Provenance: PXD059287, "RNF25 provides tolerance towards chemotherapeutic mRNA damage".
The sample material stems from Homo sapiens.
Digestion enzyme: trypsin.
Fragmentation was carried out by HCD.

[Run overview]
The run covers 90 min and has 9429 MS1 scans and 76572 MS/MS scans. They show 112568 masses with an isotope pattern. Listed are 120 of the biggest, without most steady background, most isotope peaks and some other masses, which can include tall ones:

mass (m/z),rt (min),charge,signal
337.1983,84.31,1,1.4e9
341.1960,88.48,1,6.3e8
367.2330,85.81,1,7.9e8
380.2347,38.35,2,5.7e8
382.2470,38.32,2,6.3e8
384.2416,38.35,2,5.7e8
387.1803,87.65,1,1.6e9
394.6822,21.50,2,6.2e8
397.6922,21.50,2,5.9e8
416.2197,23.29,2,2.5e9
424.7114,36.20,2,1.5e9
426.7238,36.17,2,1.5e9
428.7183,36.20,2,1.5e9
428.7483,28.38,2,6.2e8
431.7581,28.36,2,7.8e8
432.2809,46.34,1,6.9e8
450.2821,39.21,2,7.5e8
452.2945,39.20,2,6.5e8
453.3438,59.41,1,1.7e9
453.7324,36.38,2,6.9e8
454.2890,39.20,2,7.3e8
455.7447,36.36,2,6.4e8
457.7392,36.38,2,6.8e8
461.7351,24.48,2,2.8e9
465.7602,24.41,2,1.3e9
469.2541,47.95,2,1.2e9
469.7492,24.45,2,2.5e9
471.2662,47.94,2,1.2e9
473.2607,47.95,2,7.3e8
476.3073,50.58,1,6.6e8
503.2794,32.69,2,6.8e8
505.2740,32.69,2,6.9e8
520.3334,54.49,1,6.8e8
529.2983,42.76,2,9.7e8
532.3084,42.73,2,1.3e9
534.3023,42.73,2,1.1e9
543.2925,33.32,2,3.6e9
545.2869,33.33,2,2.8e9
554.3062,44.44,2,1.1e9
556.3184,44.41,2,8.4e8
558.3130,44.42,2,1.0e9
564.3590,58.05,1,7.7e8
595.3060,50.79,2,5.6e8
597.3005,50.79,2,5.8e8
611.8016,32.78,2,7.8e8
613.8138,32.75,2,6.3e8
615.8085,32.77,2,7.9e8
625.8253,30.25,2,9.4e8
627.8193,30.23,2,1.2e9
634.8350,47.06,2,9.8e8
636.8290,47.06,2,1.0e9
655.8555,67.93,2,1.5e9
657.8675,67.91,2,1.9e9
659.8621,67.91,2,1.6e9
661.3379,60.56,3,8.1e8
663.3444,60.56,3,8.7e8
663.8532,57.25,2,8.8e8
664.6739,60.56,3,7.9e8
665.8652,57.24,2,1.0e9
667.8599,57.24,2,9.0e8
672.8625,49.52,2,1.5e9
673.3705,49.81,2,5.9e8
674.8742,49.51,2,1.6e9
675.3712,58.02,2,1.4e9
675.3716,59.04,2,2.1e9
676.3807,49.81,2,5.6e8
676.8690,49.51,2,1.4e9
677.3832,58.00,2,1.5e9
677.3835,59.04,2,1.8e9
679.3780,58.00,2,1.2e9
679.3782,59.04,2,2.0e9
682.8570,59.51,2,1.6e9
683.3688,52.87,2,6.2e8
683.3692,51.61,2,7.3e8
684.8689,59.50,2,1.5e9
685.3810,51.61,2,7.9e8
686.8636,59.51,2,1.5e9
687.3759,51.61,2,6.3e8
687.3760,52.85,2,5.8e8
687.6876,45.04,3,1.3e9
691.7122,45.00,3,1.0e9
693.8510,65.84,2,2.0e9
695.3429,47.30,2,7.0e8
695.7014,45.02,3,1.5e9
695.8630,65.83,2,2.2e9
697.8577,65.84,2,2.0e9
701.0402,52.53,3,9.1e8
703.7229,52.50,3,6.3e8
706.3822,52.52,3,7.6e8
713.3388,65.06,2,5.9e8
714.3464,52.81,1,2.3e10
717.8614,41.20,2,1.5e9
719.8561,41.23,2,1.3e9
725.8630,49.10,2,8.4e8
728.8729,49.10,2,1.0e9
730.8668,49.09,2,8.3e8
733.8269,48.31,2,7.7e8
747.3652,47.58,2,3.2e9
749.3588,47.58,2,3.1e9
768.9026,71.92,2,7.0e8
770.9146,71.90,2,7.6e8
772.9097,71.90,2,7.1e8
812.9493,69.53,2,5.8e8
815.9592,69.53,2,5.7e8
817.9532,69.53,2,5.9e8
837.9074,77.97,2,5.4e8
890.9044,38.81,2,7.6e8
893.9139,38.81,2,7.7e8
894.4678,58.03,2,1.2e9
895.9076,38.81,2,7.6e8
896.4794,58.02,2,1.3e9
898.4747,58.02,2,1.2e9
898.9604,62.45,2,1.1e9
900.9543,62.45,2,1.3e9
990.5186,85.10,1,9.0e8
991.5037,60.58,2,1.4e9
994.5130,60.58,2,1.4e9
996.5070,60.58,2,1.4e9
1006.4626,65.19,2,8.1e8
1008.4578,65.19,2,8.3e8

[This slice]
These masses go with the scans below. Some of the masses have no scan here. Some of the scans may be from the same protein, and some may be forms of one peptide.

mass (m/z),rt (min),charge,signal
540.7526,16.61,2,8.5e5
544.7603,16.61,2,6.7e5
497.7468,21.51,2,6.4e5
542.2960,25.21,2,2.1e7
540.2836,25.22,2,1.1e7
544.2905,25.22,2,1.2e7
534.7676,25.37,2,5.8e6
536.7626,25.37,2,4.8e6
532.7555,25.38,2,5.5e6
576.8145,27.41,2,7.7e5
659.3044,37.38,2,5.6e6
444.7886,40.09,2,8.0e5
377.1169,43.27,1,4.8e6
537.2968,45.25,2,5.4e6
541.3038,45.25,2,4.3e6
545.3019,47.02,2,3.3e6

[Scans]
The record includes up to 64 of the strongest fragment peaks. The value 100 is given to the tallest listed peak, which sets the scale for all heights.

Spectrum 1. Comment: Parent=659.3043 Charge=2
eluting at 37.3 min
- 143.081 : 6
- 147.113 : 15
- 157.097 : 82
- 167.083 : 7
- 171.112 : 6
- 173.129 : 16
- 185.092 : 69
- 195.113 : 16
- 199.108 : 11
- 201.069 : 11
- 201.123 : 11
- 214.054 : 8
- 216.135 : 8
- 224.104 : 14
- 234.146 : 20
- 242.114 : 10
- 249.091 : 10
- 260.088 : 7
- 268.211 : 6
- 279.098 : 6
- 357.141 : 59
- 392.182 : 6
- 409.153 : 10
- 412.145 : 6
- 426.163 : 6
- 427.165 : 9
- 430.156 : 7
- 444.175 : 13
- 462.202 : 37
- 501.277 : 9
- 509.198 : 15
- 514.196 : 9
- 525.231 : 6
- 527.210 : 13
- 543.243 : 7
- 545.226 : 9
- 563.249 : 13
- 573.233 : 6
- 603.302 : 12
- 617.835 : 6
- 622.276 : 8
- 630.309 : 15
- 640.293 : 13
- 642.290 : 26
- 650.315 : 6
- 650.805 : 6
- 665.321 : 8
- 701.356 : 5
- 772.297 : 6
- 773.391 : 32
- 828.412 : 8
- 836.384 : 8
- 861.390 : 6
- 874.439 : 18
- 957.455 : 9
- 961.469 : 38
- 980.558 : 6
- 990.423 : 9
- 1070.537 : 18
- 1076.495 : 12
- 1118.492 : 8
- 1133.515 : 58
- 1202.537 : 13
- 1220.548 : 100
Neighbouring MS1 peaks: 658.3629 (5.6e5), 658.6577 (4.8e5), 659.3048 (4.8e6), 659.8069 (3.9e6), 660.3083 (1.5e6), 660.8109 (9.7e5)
Leading candidate: no reliable match

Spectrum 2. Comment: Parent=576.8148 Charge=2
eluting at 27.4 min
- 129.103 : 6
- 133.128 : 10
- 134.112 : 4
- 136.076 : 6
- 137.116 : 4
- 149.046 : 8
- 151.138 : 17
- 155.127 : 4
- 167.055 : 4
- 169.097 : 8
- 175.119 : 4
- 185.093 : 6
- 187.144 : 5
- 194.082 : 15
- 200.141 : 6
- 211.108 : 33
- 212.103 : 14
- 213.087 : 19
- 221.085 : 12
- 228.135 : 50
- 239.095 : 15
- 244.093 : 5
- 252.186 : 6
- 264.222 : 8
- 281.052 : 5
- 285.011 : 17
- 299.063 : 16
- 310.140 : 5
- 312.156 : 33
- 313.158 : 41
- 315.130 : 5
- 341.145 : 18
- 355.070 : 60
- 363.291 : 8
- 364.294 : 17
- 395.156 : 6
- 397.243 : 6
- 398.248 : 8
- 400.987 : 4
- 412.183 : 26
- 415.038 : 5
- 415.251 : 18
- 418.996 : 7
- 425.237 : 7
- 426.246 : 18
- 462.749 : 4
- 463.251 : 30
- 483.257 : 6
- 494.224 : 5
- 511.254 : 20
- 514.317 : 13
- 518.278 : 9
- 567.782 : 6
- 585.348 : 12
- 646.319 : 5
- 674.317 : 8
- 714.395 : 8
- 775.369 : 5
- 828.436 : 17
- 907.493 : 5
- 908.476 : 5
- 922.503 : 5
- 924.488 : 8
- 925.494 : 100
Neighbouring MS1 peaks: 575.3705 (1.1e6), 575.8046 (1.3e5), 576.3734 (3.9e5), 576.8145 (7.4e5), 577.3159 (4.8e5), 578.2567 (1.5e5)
Leading candidate: VQPNEAVYTK(+4)
Certainty: firm
Alternative assignments: none close
Fragment assignments:
133.128: y1-H2O
134.112: y1-NH3
136.076: immonium Y
151.138: y1
200.141: a2
211.108: b2-NH3
228.135: b2
252.186: y2
315.130: int. NEA
341.145: int. PNE
397.243: y3-H2O
412.183: int. PNEA
415.251: y3
463.251: y8++
511.254: int. PNEAV
514.317: y4
518.278: y9-H2O++
585.348: y5
674.317: int. PNEAVY
714.395: y6
828.436: y7
907.493: y8-H2O
908.476: y8-NH3
925.494: y8

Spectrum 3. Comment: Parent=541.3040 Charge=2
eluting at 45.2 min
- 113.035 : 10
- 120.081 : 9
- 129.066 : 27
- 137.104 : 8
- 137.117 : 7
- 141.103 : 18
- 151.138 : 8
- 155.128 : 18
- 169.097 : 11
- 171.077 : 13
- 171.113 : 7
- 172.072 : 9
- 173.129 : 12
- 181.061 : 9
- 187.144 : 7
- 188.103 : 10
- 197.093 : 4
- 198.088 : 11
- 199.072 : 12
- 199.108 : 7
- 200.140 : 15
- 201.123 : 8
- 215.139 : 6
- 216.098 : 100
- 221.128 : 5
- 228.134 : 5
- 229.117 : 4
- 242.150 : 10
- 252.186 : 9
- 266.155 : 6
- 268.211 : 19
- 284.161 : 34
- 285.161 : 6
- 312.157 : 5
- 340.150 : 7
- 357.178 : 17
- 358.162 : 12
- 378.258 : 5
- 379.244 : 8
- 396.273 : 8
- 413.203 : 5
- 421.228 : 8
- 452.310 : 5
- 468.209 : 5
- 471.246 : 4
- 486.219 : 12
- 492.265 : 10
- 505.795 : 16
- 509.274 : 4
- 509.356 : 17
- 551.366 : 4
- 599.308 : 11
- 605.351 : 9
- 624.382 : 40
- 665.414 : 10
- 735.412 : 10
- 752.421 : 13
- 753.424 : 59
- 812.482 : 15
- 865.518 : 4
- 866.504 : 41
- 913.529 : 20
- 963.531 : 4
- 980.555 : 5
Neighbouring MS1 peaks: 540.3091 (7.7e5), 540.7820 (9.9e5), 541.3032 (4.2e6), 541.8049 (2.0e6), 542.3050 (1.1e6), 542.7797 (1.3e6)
Leading candidate: TNIEDLQIK(+8)
Certainty: firm
Alternative assignments: none close
Fragment assignments:
137.117: y1-H2O
155.128: y1
188.103: a2
198.088: b2-H2O
199.072: b2-NH3
200.140: int. NI-CO
201.123: int. DL-CO
216.098: b2
228.134: int. NI
229.117: int. DL
242.150: int. LQ
268.211: y2
312.157: b3-NH3
340.150: int. IED-H2O
357.178: int. NIE
358.162: int. IED
378.258: y3-H2O
379.244: y3-NH3
396.273: y3
471.246: int. IEDL
486.219: int. EDLQ
509.356: y4
624.382: y5
735.412: y6-H2O
753.424: y6
866.504: y7
963.531: y8-NH3
980.555: y8

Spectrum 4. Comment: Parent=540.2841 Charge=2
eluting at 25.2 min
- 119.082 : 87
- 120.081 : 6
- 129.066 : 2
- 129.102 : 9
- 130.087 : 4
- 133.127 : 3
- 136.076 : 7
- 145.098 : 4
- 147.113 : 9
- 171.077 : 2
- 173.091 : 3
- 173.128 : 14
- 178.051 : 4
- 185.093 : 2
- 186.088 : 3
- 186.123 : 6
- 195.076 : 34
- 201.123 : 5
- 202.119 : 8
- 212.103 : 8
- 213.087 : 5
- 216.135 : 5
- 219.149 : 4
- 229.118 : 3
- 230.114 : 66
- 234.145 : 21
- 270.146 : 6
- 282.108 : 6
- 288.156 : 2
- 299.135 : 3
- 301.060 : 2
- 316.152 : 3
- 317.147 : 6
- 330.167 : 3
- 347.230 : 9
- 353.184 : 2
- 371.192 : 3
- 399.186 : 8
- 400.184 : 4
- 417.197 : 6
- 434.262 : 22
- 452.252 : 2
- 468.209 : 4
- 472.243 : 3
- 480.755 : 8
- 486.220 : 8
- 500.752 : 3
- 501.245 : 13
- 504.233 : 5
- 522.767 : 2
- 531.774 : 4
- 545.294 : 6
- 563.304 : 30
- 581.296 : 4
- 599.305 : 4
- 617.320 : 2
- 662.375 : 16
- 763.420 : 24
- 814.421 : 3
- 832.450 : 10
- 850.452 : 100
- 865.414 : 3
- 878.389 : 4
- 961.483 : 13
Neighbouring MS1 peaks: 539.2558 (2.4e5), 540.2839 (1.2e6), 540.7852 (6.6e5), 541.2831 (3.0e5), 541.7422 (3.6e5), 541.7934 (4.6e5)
Leading candidate: TQSTVESLSK
Certainty: firm
Alternative assignments: none close
Fragment assignments:
129.102: y1-H2O
130.087: y1-NH3
147.113: y1
173.128: int. TV-CO
201.123: int. TV
202.119: a2
212.103: b2-H2O
213.087: b2-NH3
216.135: y2-H2O
229.118: int. VE
230.114: b2
234.145: y2
270.146: int. STV-H2O
288.156: int. STV
299.135: b3-H2O
316.152: int. VES
317.147: b3
330.167: int. TVE
347.230: y3
400.184: b4-H2O
417.197: int. STVE
434.262: y4
480.755: y9-H2O++
531.774: precursor-NH3++
545.294: y5-H2O
563.304: y5
662.375: y6
763.420: y7
832.450: y8-H2O
850.452: y8
961.483: y9-NH3

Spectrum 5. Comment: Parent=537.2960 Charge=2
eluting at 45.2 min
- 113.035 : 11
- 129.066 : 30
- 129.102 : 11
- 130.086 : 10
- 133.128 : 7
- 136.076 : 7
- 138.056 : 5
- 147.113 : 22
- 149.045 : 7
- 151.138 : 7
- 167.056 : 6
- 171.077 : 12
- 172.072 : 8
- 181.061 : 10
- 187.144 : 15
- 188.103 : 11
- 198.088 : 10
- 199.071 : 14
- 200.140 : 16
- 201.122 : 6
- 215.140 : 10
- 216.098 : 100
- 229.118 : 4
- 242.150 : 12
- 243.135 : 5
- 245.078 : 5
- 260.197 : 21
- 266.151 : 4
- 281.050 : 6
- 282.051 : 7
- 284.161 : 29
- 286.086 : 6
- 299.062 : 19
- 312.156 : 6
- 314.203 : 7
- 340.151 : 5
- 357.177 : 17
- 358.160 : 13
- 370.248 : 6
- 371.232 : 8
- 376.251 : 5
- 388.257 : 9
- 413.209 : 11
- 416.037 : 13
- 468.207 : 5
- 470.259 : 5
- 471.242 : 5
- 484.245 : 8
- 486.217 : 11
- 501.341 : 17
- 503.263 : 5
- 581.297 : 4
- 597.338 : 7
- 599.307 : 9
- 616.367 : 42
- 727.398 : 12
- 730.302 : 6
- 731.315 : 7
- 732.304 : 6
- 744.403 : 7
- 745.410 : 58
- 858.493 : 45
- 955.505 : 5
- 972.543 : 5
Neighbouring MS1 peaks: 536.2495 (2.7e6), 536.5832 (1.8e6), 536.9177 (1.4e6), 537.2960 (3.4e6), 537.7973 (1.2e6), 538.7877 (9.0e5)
Compared with scan 3, this peptide measures about 8.02 Da lighter. Shared peaks include that scan's b2. Shifted by that mass: scan 3's y1 to 147.113, y2 to 260.197, y3 to 388.257, y4 to 501.341, y5 to 616.367.
Leading candidate: TNIEDLQIK
Certainty: firm
Alternative assignments: none close
Fragment assignments:
129.102: y1-H2O
130.086: y1-NH3
147.113: y1
188.103: a2
198.088: b2-H2O
199.071: b2-NH3
201.122: int. DL-CO
215.140: int. IE-CO
216.098: b2
229.118: int. DL
242.150: int. LQ
243.135: int. IE
245.078: int. ED
260.197: y2
312.156: b3-NH3
340.151: int. IED-H2O
357.177: int. NIE
358.160: int. IED
370.248: y3-H2O
371.232: y3-NH3
388.257: y3
470.259: int. DLQI
471.242: int. IEDL
486.217: int. EDLQ
501.341: y4
616.367: y5
727.398: y6-H2O
745.410: y6
858.493: y7
955.505: y8-NH3
972.543: y8

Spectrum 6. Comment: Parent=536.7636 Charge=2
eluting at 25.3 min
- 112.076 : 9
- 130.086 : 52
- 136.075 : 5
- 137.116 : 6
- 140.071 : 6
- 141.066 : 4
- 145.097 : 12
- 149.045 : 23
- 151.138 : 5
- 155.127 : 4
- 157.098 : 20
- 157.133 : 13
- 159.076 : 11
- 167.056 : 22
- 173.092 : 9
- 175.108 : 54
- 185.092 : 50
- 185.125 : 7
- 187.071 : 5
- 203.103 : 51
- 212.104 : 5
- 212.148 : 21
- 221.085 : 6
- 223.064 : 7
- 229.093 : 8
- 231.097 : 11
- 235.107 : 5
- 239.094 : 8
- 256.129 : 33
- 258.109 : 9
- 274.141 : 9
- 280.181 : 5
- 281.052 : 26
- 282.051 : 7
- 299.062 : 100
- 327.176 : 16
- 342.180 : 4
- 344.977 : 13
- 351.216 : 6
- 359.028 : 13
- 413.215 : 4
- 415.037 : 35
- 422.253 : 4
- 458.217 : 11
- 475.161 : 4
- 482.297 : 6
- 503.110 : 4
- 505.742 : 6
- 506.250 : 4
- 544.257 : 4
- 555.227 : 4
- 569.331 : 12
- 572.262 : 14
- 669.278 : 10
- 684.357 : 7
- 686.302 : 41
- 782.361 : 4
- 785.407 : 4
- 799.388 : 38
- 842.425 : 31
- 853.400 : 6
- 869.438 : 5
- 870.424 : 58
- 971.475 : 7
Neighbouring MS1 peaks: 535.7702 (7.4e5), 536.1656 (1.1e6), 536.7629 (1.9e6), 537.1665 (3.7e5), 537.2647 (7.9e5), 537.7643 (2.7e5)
Leading candidate: TTALNNMDGK(+8)
Certainty: firm
Alternative assignments: none close
Fragment assignments:
137.116: y1-H2O
145.097: int. TA-CO
155.127: y1
173.092: int. TA
175.108: a2
185.092: b2-H2O
203.103: b2
212.148: y2
229.093: int. NN
256.129: b3-H2O
274.141: b3
327.176: y3
342.180: int. LNN
413.215: int. ALNN
458.217: y4
475.161: int. NNMD
555.227: y5-NH3
572.262: y5
669.278: y6-NH3
686.302: y6
782.361: y7-NH3
799.388: y7
853.400: y8-NH3
870.424: y8
971.475: y9

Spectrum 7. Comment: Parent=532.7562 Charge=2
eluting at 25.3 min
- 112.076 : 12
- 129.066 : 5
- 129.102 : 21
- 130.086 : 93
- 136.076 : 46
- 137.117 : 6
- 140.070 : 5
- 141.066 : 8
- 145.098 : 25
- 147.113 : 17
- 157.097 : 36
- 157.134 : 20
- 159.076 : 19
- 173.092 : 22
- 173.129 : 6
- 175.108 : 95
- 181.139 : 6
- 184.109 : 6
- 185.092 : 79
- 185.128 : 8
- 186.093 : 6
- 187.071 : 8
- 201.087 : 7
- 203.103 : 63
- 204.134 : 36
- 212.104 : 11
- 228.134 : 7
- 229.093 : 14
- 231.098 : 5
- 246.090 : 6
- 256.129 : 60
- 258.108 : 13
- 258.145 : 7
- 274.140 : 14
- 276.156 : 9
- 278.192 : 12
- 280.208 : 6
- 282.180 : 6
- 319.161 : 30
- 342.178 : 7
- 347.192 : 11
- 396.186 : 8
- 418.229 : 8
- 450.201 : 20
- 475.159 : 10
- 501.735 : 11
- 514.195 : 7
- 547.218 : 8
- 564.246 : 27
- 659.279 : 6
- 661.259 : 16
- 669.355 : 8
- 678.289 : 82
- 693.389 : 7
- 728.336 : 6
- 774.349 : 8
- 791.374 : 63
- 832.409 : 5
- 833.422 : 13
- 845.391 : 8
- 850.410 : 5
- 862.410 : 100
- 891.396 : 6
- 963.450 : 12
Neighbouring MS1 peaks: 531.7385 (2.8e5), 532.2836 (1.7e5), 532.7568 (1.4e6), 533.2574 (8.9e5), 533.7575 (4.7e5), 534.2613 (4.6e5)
Compared with scan 6, this peptide measures about 8.01 Da lighter. Recurring here: scan 6's b2 and b3. Shifted by that mass: that scan's y1 to 147.113, y2 to 204.134, y3 to 319.161, y4 to 450.201, y5 to 564.246.
Leading candidate: TTALNNMDGK
Certainty: firm
Alternative assignments: none close
Fragment assignments:
129.102: y1-H2O
130.086: y1-NH3
145.098: int. TA-CO
147.113: y1
157.134: int. AL-CO
173.092: int. TA
175.108: a2
185.092: b2-H2O
185.128: int. AL
186.093: b2-H2O M+1
203.103: b2
204.134: y2
228.134: int. LN
229.093: int. NN
246.090: int. NM
256.129: b3-H2O
274.140: b3
319.161: y3
342.178: int. LNN
396.186: y7++
450.201: y4
475.159: int. NNMD
547.218: y5-NH3
564.246: y5
661.259: y6-NH3
678.289: y6
728.336: b7-H2O
774.349: y7-NH3
791.374: y7
845.391: y8-NH3
862.410: y8
963.450: y9

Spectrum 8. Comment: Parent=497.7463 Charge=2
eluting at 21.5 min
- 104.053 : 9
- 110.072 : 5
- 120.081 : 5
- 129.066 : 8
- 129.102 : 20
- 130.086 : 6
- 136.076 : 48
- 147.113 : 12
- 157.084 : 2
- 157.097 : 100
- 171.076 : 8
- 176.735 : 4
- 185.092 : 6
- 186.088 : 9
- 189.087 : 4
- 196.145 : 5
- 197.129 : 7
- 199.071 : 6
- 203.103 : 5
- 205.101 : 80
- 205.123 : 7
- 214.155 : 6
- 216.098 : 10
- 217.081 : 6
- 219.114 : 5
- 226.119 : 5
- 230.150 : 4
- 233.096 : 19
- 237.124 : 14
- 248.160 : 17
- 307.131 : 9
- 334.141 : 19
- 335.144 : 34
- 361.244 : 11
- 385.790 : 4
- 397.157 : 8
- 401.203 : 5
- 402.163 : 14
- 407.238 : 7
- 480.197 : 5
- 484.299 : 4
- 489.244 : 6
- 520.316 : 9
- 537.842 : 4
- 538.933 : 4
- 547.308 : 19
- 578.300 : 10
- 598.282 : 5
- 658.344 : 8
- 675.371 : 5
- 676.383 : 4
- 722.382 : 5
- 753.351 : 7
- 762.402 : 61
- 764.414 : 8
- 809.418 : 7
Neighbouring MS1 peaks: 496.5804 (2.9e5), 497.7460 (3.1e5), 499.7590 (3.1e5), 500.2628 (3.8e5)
Leading candidate: TMSQGEITK
Certainty: firm
Alternative assignments: none close
Fragment assignments:
104.053: immonium M
129.102: y1-H2O
130.086: y1-NH3
147.113: y1
205.101: a2
230.150: y2-H2O
233.096: b2
248.160: y2
361.244: y3
401.203: int. GEIT
402.163: int. SQGE
547.308: y5
658.344: y6-NH3
675.371: y6
762.402: y7

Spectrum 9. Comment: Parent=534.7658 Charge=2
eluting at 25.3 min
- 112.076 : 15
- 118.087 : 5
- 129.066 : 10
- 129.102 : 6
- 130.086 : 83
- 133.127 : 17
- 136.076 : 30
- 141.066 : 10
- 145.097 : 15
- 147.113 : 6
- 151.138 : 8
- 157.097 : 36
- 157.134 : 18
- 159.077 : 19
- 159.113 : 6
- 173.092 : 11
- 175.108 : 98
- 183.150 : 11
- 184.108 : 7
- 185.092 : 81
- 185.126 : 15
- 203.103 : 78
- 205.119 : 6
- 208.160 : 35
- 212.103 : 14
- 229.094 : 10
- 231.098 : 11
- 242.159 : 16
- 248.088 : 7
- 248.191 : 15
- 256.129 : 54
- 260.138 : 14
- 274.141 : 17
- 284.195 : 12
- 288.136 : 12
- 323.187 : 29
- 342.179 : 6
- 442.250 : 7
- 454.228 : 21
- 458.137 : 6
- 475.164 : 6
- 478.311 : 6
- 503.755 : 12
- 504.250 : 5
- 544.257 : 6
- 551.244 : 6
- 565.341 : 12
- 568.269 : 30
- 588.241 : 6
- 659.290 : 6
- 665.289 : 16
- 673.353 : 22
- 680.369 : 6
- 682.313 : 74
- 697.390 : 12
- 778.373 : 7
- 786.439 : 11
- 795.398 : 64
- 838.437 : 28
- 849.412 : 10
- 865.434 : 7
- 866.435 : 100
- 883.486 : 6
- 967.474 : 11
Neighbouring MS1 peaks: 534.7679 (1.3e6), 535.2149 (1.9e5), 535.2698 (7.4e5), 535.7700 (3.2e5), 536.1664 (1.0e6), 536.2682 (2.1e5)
Relative to scan 7, the neutral mass is about 4.02 Da heavier. The peaks in common include that scan's b2 and b3. Shifted by that mass: scan 7's y2 to 208.160, y3 to 323.187, y4 to 454.228, y5 to 568.269, y6 to 682.313.
Leading candidate: TTALNNMDGK(+4)
Certainty: firm
Alternative assignments: none close
Fragment assignments:
133.127: y1-H2O
145.097: int. TA-CO
151.138: y1
173.092: int. TA
175.108: a2
185.092: b2-H2O
203.103: b2
208.160: y2
229.094: int. NN
256.129: b3-H2O
274.141: b3
323.187: y3
342.179: int. LNN
454.228: y4
475.164: int. NNMD
551.244: y5-NH3
568.269: y5
665.289: y6-NH3
682.313: y6
778.373: y7-NH3
795.398: y7
849.412: y8-NH3
866.435: y8
967.474: y9

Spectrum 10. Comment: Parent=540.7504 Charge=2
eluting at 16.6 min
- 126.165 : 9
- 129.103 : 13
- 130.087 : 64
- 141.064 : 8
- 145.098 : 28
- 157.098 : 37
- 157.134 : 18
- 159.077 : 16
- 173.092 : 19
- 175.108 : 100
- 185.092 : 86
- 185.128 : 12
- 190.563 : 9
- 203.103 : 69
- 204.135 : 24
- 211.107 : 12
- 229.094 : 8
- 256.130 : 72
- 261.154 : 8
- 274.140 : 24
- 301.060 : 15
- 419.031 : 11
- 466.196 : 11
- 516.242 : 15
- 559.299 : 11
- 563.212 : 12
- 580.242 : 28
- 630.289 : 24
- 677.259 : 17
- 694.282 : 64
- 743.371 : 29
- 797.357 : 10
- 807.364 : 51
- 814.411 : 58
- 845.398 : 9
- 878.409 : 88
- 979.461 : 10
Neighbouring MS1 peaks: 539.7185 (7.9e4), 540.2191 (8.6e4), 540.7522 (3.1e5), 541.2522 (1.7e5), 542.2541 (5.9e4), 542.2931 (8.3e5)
Relative to scan 7, the neutral mass is about 15.99 Da heavier. Recurring here: that scan's b2, b3 and y2. Shifted by that mass: that scan's y4 to 466.196, y5 to 580.242, y6 to 694.282, y7 to 807.364, y8 to 878.409.
Leading candidate: TTALNNM(ox)DGK
Certainty: good
Alternative assignments: none close
Fragment assignments:
129.103: y1-H2O
130.087: y1-NH3
145.098: int. TA-CO
157.134: int. AL-CO
173.092: int. TA
175.108: a2
185.092: b2-H2O
185.128: int. AL
203.103: b2
204.135: y2
229.094: int. NN
256.130: b3-H2O
274.140: b3
466.196: y4
516.242: y5-CH4SO
563.212: y5-NH3
580.242: y5
630.289: y6-CH4SO
677.259: y6-NH3
694.282: y6
743.371: y7-CH4SO
807.364: y7
814.411: y8-CH4SO
878.409: y8
979.461: y9

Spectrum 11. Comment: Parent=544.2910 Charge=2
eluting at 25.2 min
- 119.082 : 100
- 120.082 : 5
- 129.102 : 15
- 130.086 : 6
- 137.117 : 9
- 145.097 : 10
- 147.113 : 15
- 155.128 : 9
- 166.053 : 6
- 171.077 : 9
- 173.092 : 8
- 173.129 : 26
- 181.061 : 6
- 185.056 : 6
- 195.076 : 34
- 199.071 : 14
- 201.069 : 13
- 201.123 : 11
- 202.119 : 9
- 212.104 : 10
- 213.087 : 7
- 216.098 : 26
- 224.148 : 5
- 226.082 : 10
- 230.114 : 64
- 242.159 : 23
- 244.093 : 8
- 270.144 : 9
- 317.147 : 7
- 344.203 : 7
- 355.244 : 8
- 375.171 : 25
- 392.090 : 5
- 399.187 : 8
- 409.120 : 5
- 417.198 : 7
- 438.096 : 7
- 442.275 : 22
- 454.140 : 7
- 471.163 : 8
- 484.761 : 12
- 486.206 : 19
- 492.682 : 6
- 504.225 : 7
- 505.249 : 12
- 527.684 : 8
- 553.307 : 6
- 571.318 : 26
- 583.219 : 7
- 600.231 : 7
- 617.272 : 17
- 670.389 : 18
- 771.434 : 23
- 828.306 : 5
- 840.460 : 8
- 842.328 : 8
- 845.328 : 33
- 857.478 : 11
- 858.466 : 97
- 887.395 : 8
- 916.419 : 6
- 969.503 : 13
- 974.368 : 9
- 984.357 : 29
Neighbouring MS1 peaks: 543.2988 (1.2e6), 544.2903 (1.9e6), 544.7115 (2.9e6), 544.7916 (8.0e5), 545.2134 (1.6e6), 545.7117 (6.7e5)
Relative to scan 4, this peptide measures about 8.01 Da heavier. Recurring here: that scan's b2 and b3. Moved by the same mass: that scan's y1 to 155.128, y2 to 242.159, y3 to 355.244, y4 to 442.275, y5 to 571.318.
Leading candidate: TQSTVESLSK(+8)
Certainty: firm
Alternative assignments: none close
Fragment assignments:
137.117: y1-H2O
155.128: y1
202.119: a2
212.104: b2-H2O
213.087: b2-NH3
224.148: y2-H2O
230.114: b2
242.159: y2
317.147: b3
355.244: y3
417.198: int. STVE
442.275: y4
484.761: y9-H2O++
553.307: y5-H2O
571.318: y5
670.389: y6
771.434: y7
840.460: y8-H2O
858.466: y8
916.419: b9-NH3
969.503: y9-NH3

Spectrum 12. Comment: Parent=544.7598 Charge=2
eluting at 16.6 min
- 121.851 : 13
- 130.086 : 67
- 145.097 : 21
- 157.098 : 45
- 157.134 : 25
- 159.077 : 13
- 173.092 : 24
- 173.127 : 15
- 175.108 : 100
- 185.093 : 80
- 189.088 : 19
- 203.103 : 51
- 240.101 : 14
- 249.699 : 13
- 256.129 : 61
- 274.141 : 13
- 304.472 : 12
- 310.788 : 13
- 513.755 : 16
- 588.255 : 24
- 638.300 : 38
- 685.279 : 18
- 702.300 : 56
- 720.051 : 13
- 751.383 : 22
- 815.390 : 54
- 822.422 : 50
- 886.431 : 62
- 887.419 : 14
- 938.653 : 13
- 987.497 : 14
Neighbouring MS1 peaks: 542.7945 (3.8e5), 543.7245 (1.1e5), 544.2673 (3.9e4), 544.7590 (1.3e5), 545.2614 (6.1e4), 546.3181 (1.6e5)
Compared with scan 10, this peptide measures about 8.02 Da heavier. Shared peaks include that scan's b2 and b3. Shifted by that mass: that scan's y5 to 588.255, y6 to 702.300, y7 to 815.390, y8 to 886.431.
Leading candidate: TTALNNM(ox)DGK(+8)
Certainty: fair
Alternative assignments: none close
Fragment assignments:
145.097: int. TA-CO
173.092: int. TA
175.108: a2
185.093: b2-H2O
203.103: b2
256.129: b3-H2O
274.141: b3
588.255: y5
638.300: y6-CH4SO
685.279: y6-NH3
702.300: y6
751.383: y7-CH4SO
815.390: y7
822.422: y8-CH4SO
886.431: y8

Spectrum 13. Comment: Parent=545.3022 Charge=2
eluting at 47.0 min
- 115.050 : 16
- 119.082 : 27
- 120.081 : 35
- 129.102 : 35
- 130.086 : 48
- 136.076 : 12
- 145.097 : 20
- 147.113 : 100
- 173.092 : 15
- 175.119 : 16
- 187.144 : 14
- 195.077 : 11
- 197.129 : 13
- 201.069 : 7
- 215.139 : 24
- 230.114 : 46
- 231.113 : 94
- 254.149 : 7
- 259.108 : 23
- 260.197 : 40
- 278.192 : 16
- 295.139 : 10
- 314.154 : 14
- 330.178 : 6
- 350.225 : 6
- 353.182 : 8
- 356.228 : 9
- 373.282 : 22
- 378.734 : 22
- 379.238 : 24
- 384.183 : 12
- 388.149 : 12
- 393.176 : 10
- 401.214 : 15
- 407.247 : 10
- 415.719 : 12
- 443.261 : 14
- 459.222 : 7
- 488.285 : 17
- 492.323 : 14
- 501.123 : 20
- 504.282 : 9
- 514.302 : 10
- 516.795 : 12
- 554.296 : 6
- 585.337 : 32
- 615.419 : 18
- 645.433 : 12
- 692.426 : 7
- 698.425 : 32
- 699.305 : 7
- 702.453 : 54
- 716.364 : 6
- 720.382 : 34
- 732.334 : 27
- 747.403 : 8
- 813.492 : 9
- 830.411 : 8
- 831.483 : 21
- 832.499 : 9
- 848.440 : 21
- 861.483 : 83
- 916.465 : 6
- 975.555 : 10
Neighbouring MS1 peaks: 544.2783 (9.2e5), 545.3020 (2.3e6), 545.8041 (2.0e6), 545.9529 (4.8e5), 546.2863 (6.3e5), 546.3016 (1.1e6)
Leading candidate: (pyro)-QFESK(gg)IIK
Certainty: firm
Alternative assignments: none close
Fragment assignments:
120.081: immonium F
129.102: y1-H2O
130.086: y1-NH3
147.113: y1
231.113: a2
259.108: b2
260.197: y2
373.282: y3
388.149: b3
407.247: y6-H2O++
443.261: int. SK(gg)I
459.222: int. ESK(gg)
615.419: y4
699.305: b5-H2O
702.453: y5
830.411: b6

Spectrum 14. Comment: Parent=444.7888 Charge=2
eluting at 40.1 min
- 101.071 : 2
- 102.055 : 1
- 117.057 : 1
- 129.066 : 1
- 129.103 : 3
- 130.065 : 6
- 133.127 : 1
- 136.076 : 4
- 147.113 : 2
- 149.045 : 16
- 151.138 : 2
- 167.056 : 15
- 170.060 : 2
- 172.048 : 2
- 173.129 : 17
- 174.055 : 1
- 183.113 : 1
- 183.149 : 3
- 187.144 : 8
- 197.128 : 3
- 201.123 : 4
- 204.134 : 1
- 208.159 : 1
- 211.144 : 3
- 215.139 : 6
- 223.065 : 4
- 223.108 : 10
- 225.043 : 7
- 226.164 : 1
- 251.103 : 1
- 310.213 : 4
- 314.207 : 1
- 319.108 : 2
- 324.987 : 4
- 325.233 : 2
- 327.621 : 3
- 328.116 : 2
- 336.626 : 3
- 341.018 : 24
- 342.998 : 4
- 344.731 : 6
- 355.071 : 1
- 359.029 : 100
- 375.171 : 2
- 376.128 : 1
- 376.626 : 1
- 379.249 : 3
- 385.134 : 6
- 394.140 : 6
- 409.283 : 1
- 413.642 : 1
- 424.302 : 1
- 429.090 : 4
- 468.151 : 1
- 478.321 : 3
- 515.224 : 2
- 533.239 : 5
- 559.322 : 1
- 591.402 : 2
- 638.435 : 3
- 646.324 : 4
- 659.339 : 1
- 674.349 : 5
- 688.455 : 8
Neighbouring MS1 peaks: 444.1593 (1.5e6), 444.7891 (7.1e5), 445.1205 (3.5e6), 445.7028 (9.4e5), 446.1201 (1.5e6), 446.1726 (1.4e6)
Leading candidate: TVPLVVEK(+4)
Certainty: fair
Alternative assignments: none close
Fragment assignments:
102.055: immonium E
133.127: y1-H2O
151.138: y1
173.129: a2
183.113: b2-H2O
201.123: b2
344.731: y6++
379.249: y3
478.321: y4
591.402: y5
688.455: y6

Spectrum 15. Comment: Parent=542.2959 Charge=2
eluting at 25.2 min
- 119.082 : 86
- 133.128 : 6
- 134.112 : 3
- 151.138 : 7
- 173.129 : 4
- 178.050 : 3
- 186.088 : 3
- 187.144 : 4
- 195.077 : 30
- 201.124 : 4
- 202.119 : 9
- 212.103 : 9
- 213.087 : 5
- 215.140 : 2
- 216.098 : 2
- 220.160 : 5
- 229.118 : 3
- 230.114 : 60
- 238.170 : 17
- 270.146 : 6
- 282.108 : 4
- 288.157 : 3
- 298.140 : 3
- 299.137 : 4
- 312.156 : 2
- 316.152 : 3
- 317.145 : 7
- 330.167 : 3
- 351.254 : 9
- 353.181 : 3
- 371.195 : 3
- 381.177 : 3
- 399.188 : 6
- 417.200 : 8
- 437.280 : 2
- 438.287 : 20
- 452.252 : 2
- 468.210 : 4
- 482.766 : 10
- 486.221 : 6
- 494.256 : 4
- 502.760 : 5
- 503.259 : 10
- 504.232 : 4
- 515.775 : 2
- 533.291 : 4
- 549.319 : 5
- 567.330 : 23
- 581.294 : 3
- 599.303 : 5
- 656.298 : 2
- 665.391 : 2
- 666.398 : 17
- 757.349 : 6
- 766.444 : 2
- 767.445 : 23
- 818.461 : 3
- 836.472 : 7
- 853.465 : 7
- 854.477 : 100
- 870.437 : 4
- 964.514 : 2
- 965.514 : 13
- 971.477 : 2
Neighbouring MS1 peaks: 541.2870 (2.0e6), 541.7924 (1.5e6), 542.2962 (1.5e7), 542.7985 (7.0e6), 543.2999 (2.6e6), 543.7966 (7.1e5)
Against scan 4, the neutral mass is about 4.02 Da heavier. Shared peaks include scan 4's b2 and b3. Shifted by that mass: that scan's y1 to 151.138, y2 to 238.170, y3 to 351.254, y4 to 438.287, y5 to 567.330.
Leading candidate: TQSTVESLSK(+4)
Certainty: firm
Alternative assignments: none close
Fragment assignments:
133.128: y1-H2O
134.112: y1-NH3
151.138: y1
173.129: int. TV-CO
201.124: int. TV
202.119: a2
212.103: b2-H2O
213.087: b2-NH3
216.098: int. QS
220.160: y2-H2O
229.118: int. VE
230.114: b2
238.170: y2
270.146: int. STV-H2O
288.157: int. STV
298.140: int. VES-H2O
299.137: b3-H2O
312.156: int. TVE-H2O
316.152: int. VES
317.145: b3
330.167: int. TVE
351.254: y3
417.200: int. STVE
438.287: y4
482.766: y9-H2O++
533.291: precursor-H2O++
549.319: y5-H2O
567.330: y5
666.398: y6
767.445: y7
836.472: y8-H2O
854.477: y8
965.514: y9-NH3

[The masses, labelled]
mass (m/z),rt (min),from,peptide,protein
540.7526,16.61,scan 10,TTALNNM(ox)DGK,RSBN1L
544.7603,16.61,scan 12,TTALNNM(ox)DGK(+8) (uncertain),"RSBN1L, if the peptide is right"
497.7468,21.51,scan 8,TMSQGEITK,MYO9A
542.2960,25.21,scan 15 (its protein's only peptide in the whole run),TQSTVESLSK(+4),GK3 (or a close relative) (rests on one peptide)
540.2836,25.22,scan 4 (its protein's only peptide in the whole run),TQSTVESLSK,GK3 (or a close relative) (rests on one peptide)
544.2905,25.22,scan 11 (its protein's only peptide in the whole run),TQSTVESLSK(+8),GK3 (or a close relative) (rests on one peptide)
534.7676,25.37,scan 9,TTALNNMDGK(+4),RSBN1L
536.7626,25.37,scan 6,TTALNNMDGK(+8),RSBN1L
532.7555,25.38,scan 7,TTALNNMDGK,RSBN1L
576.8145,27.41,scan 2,VQPNEAVYTK(+4),G6PD
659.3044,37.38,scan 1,unknown,-
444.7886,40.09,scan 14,TVPLVVEK(+4) (uncertain),"MYO9A, if the peptide is right"
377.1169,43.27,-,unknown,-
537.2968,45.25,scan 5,TNIEDLQIK,RSBN1L
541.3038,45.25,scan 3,TNIEDLQIK(+8),RSBN1L
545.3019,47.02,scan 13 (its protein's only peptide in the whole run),(pyro)-QFESK(gg)IIK,MKRN1 (rests on one peptide)

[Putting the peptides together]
- Scans 3, 5, 6, 7, 9 and 10: 2 peptides of Lysine-specific demethylase RSBN1L (RSBN1L, Q6PCB5). These scans cover residues 242-250 and 775-784 of its 846 residues. Scan 12 may belong here too.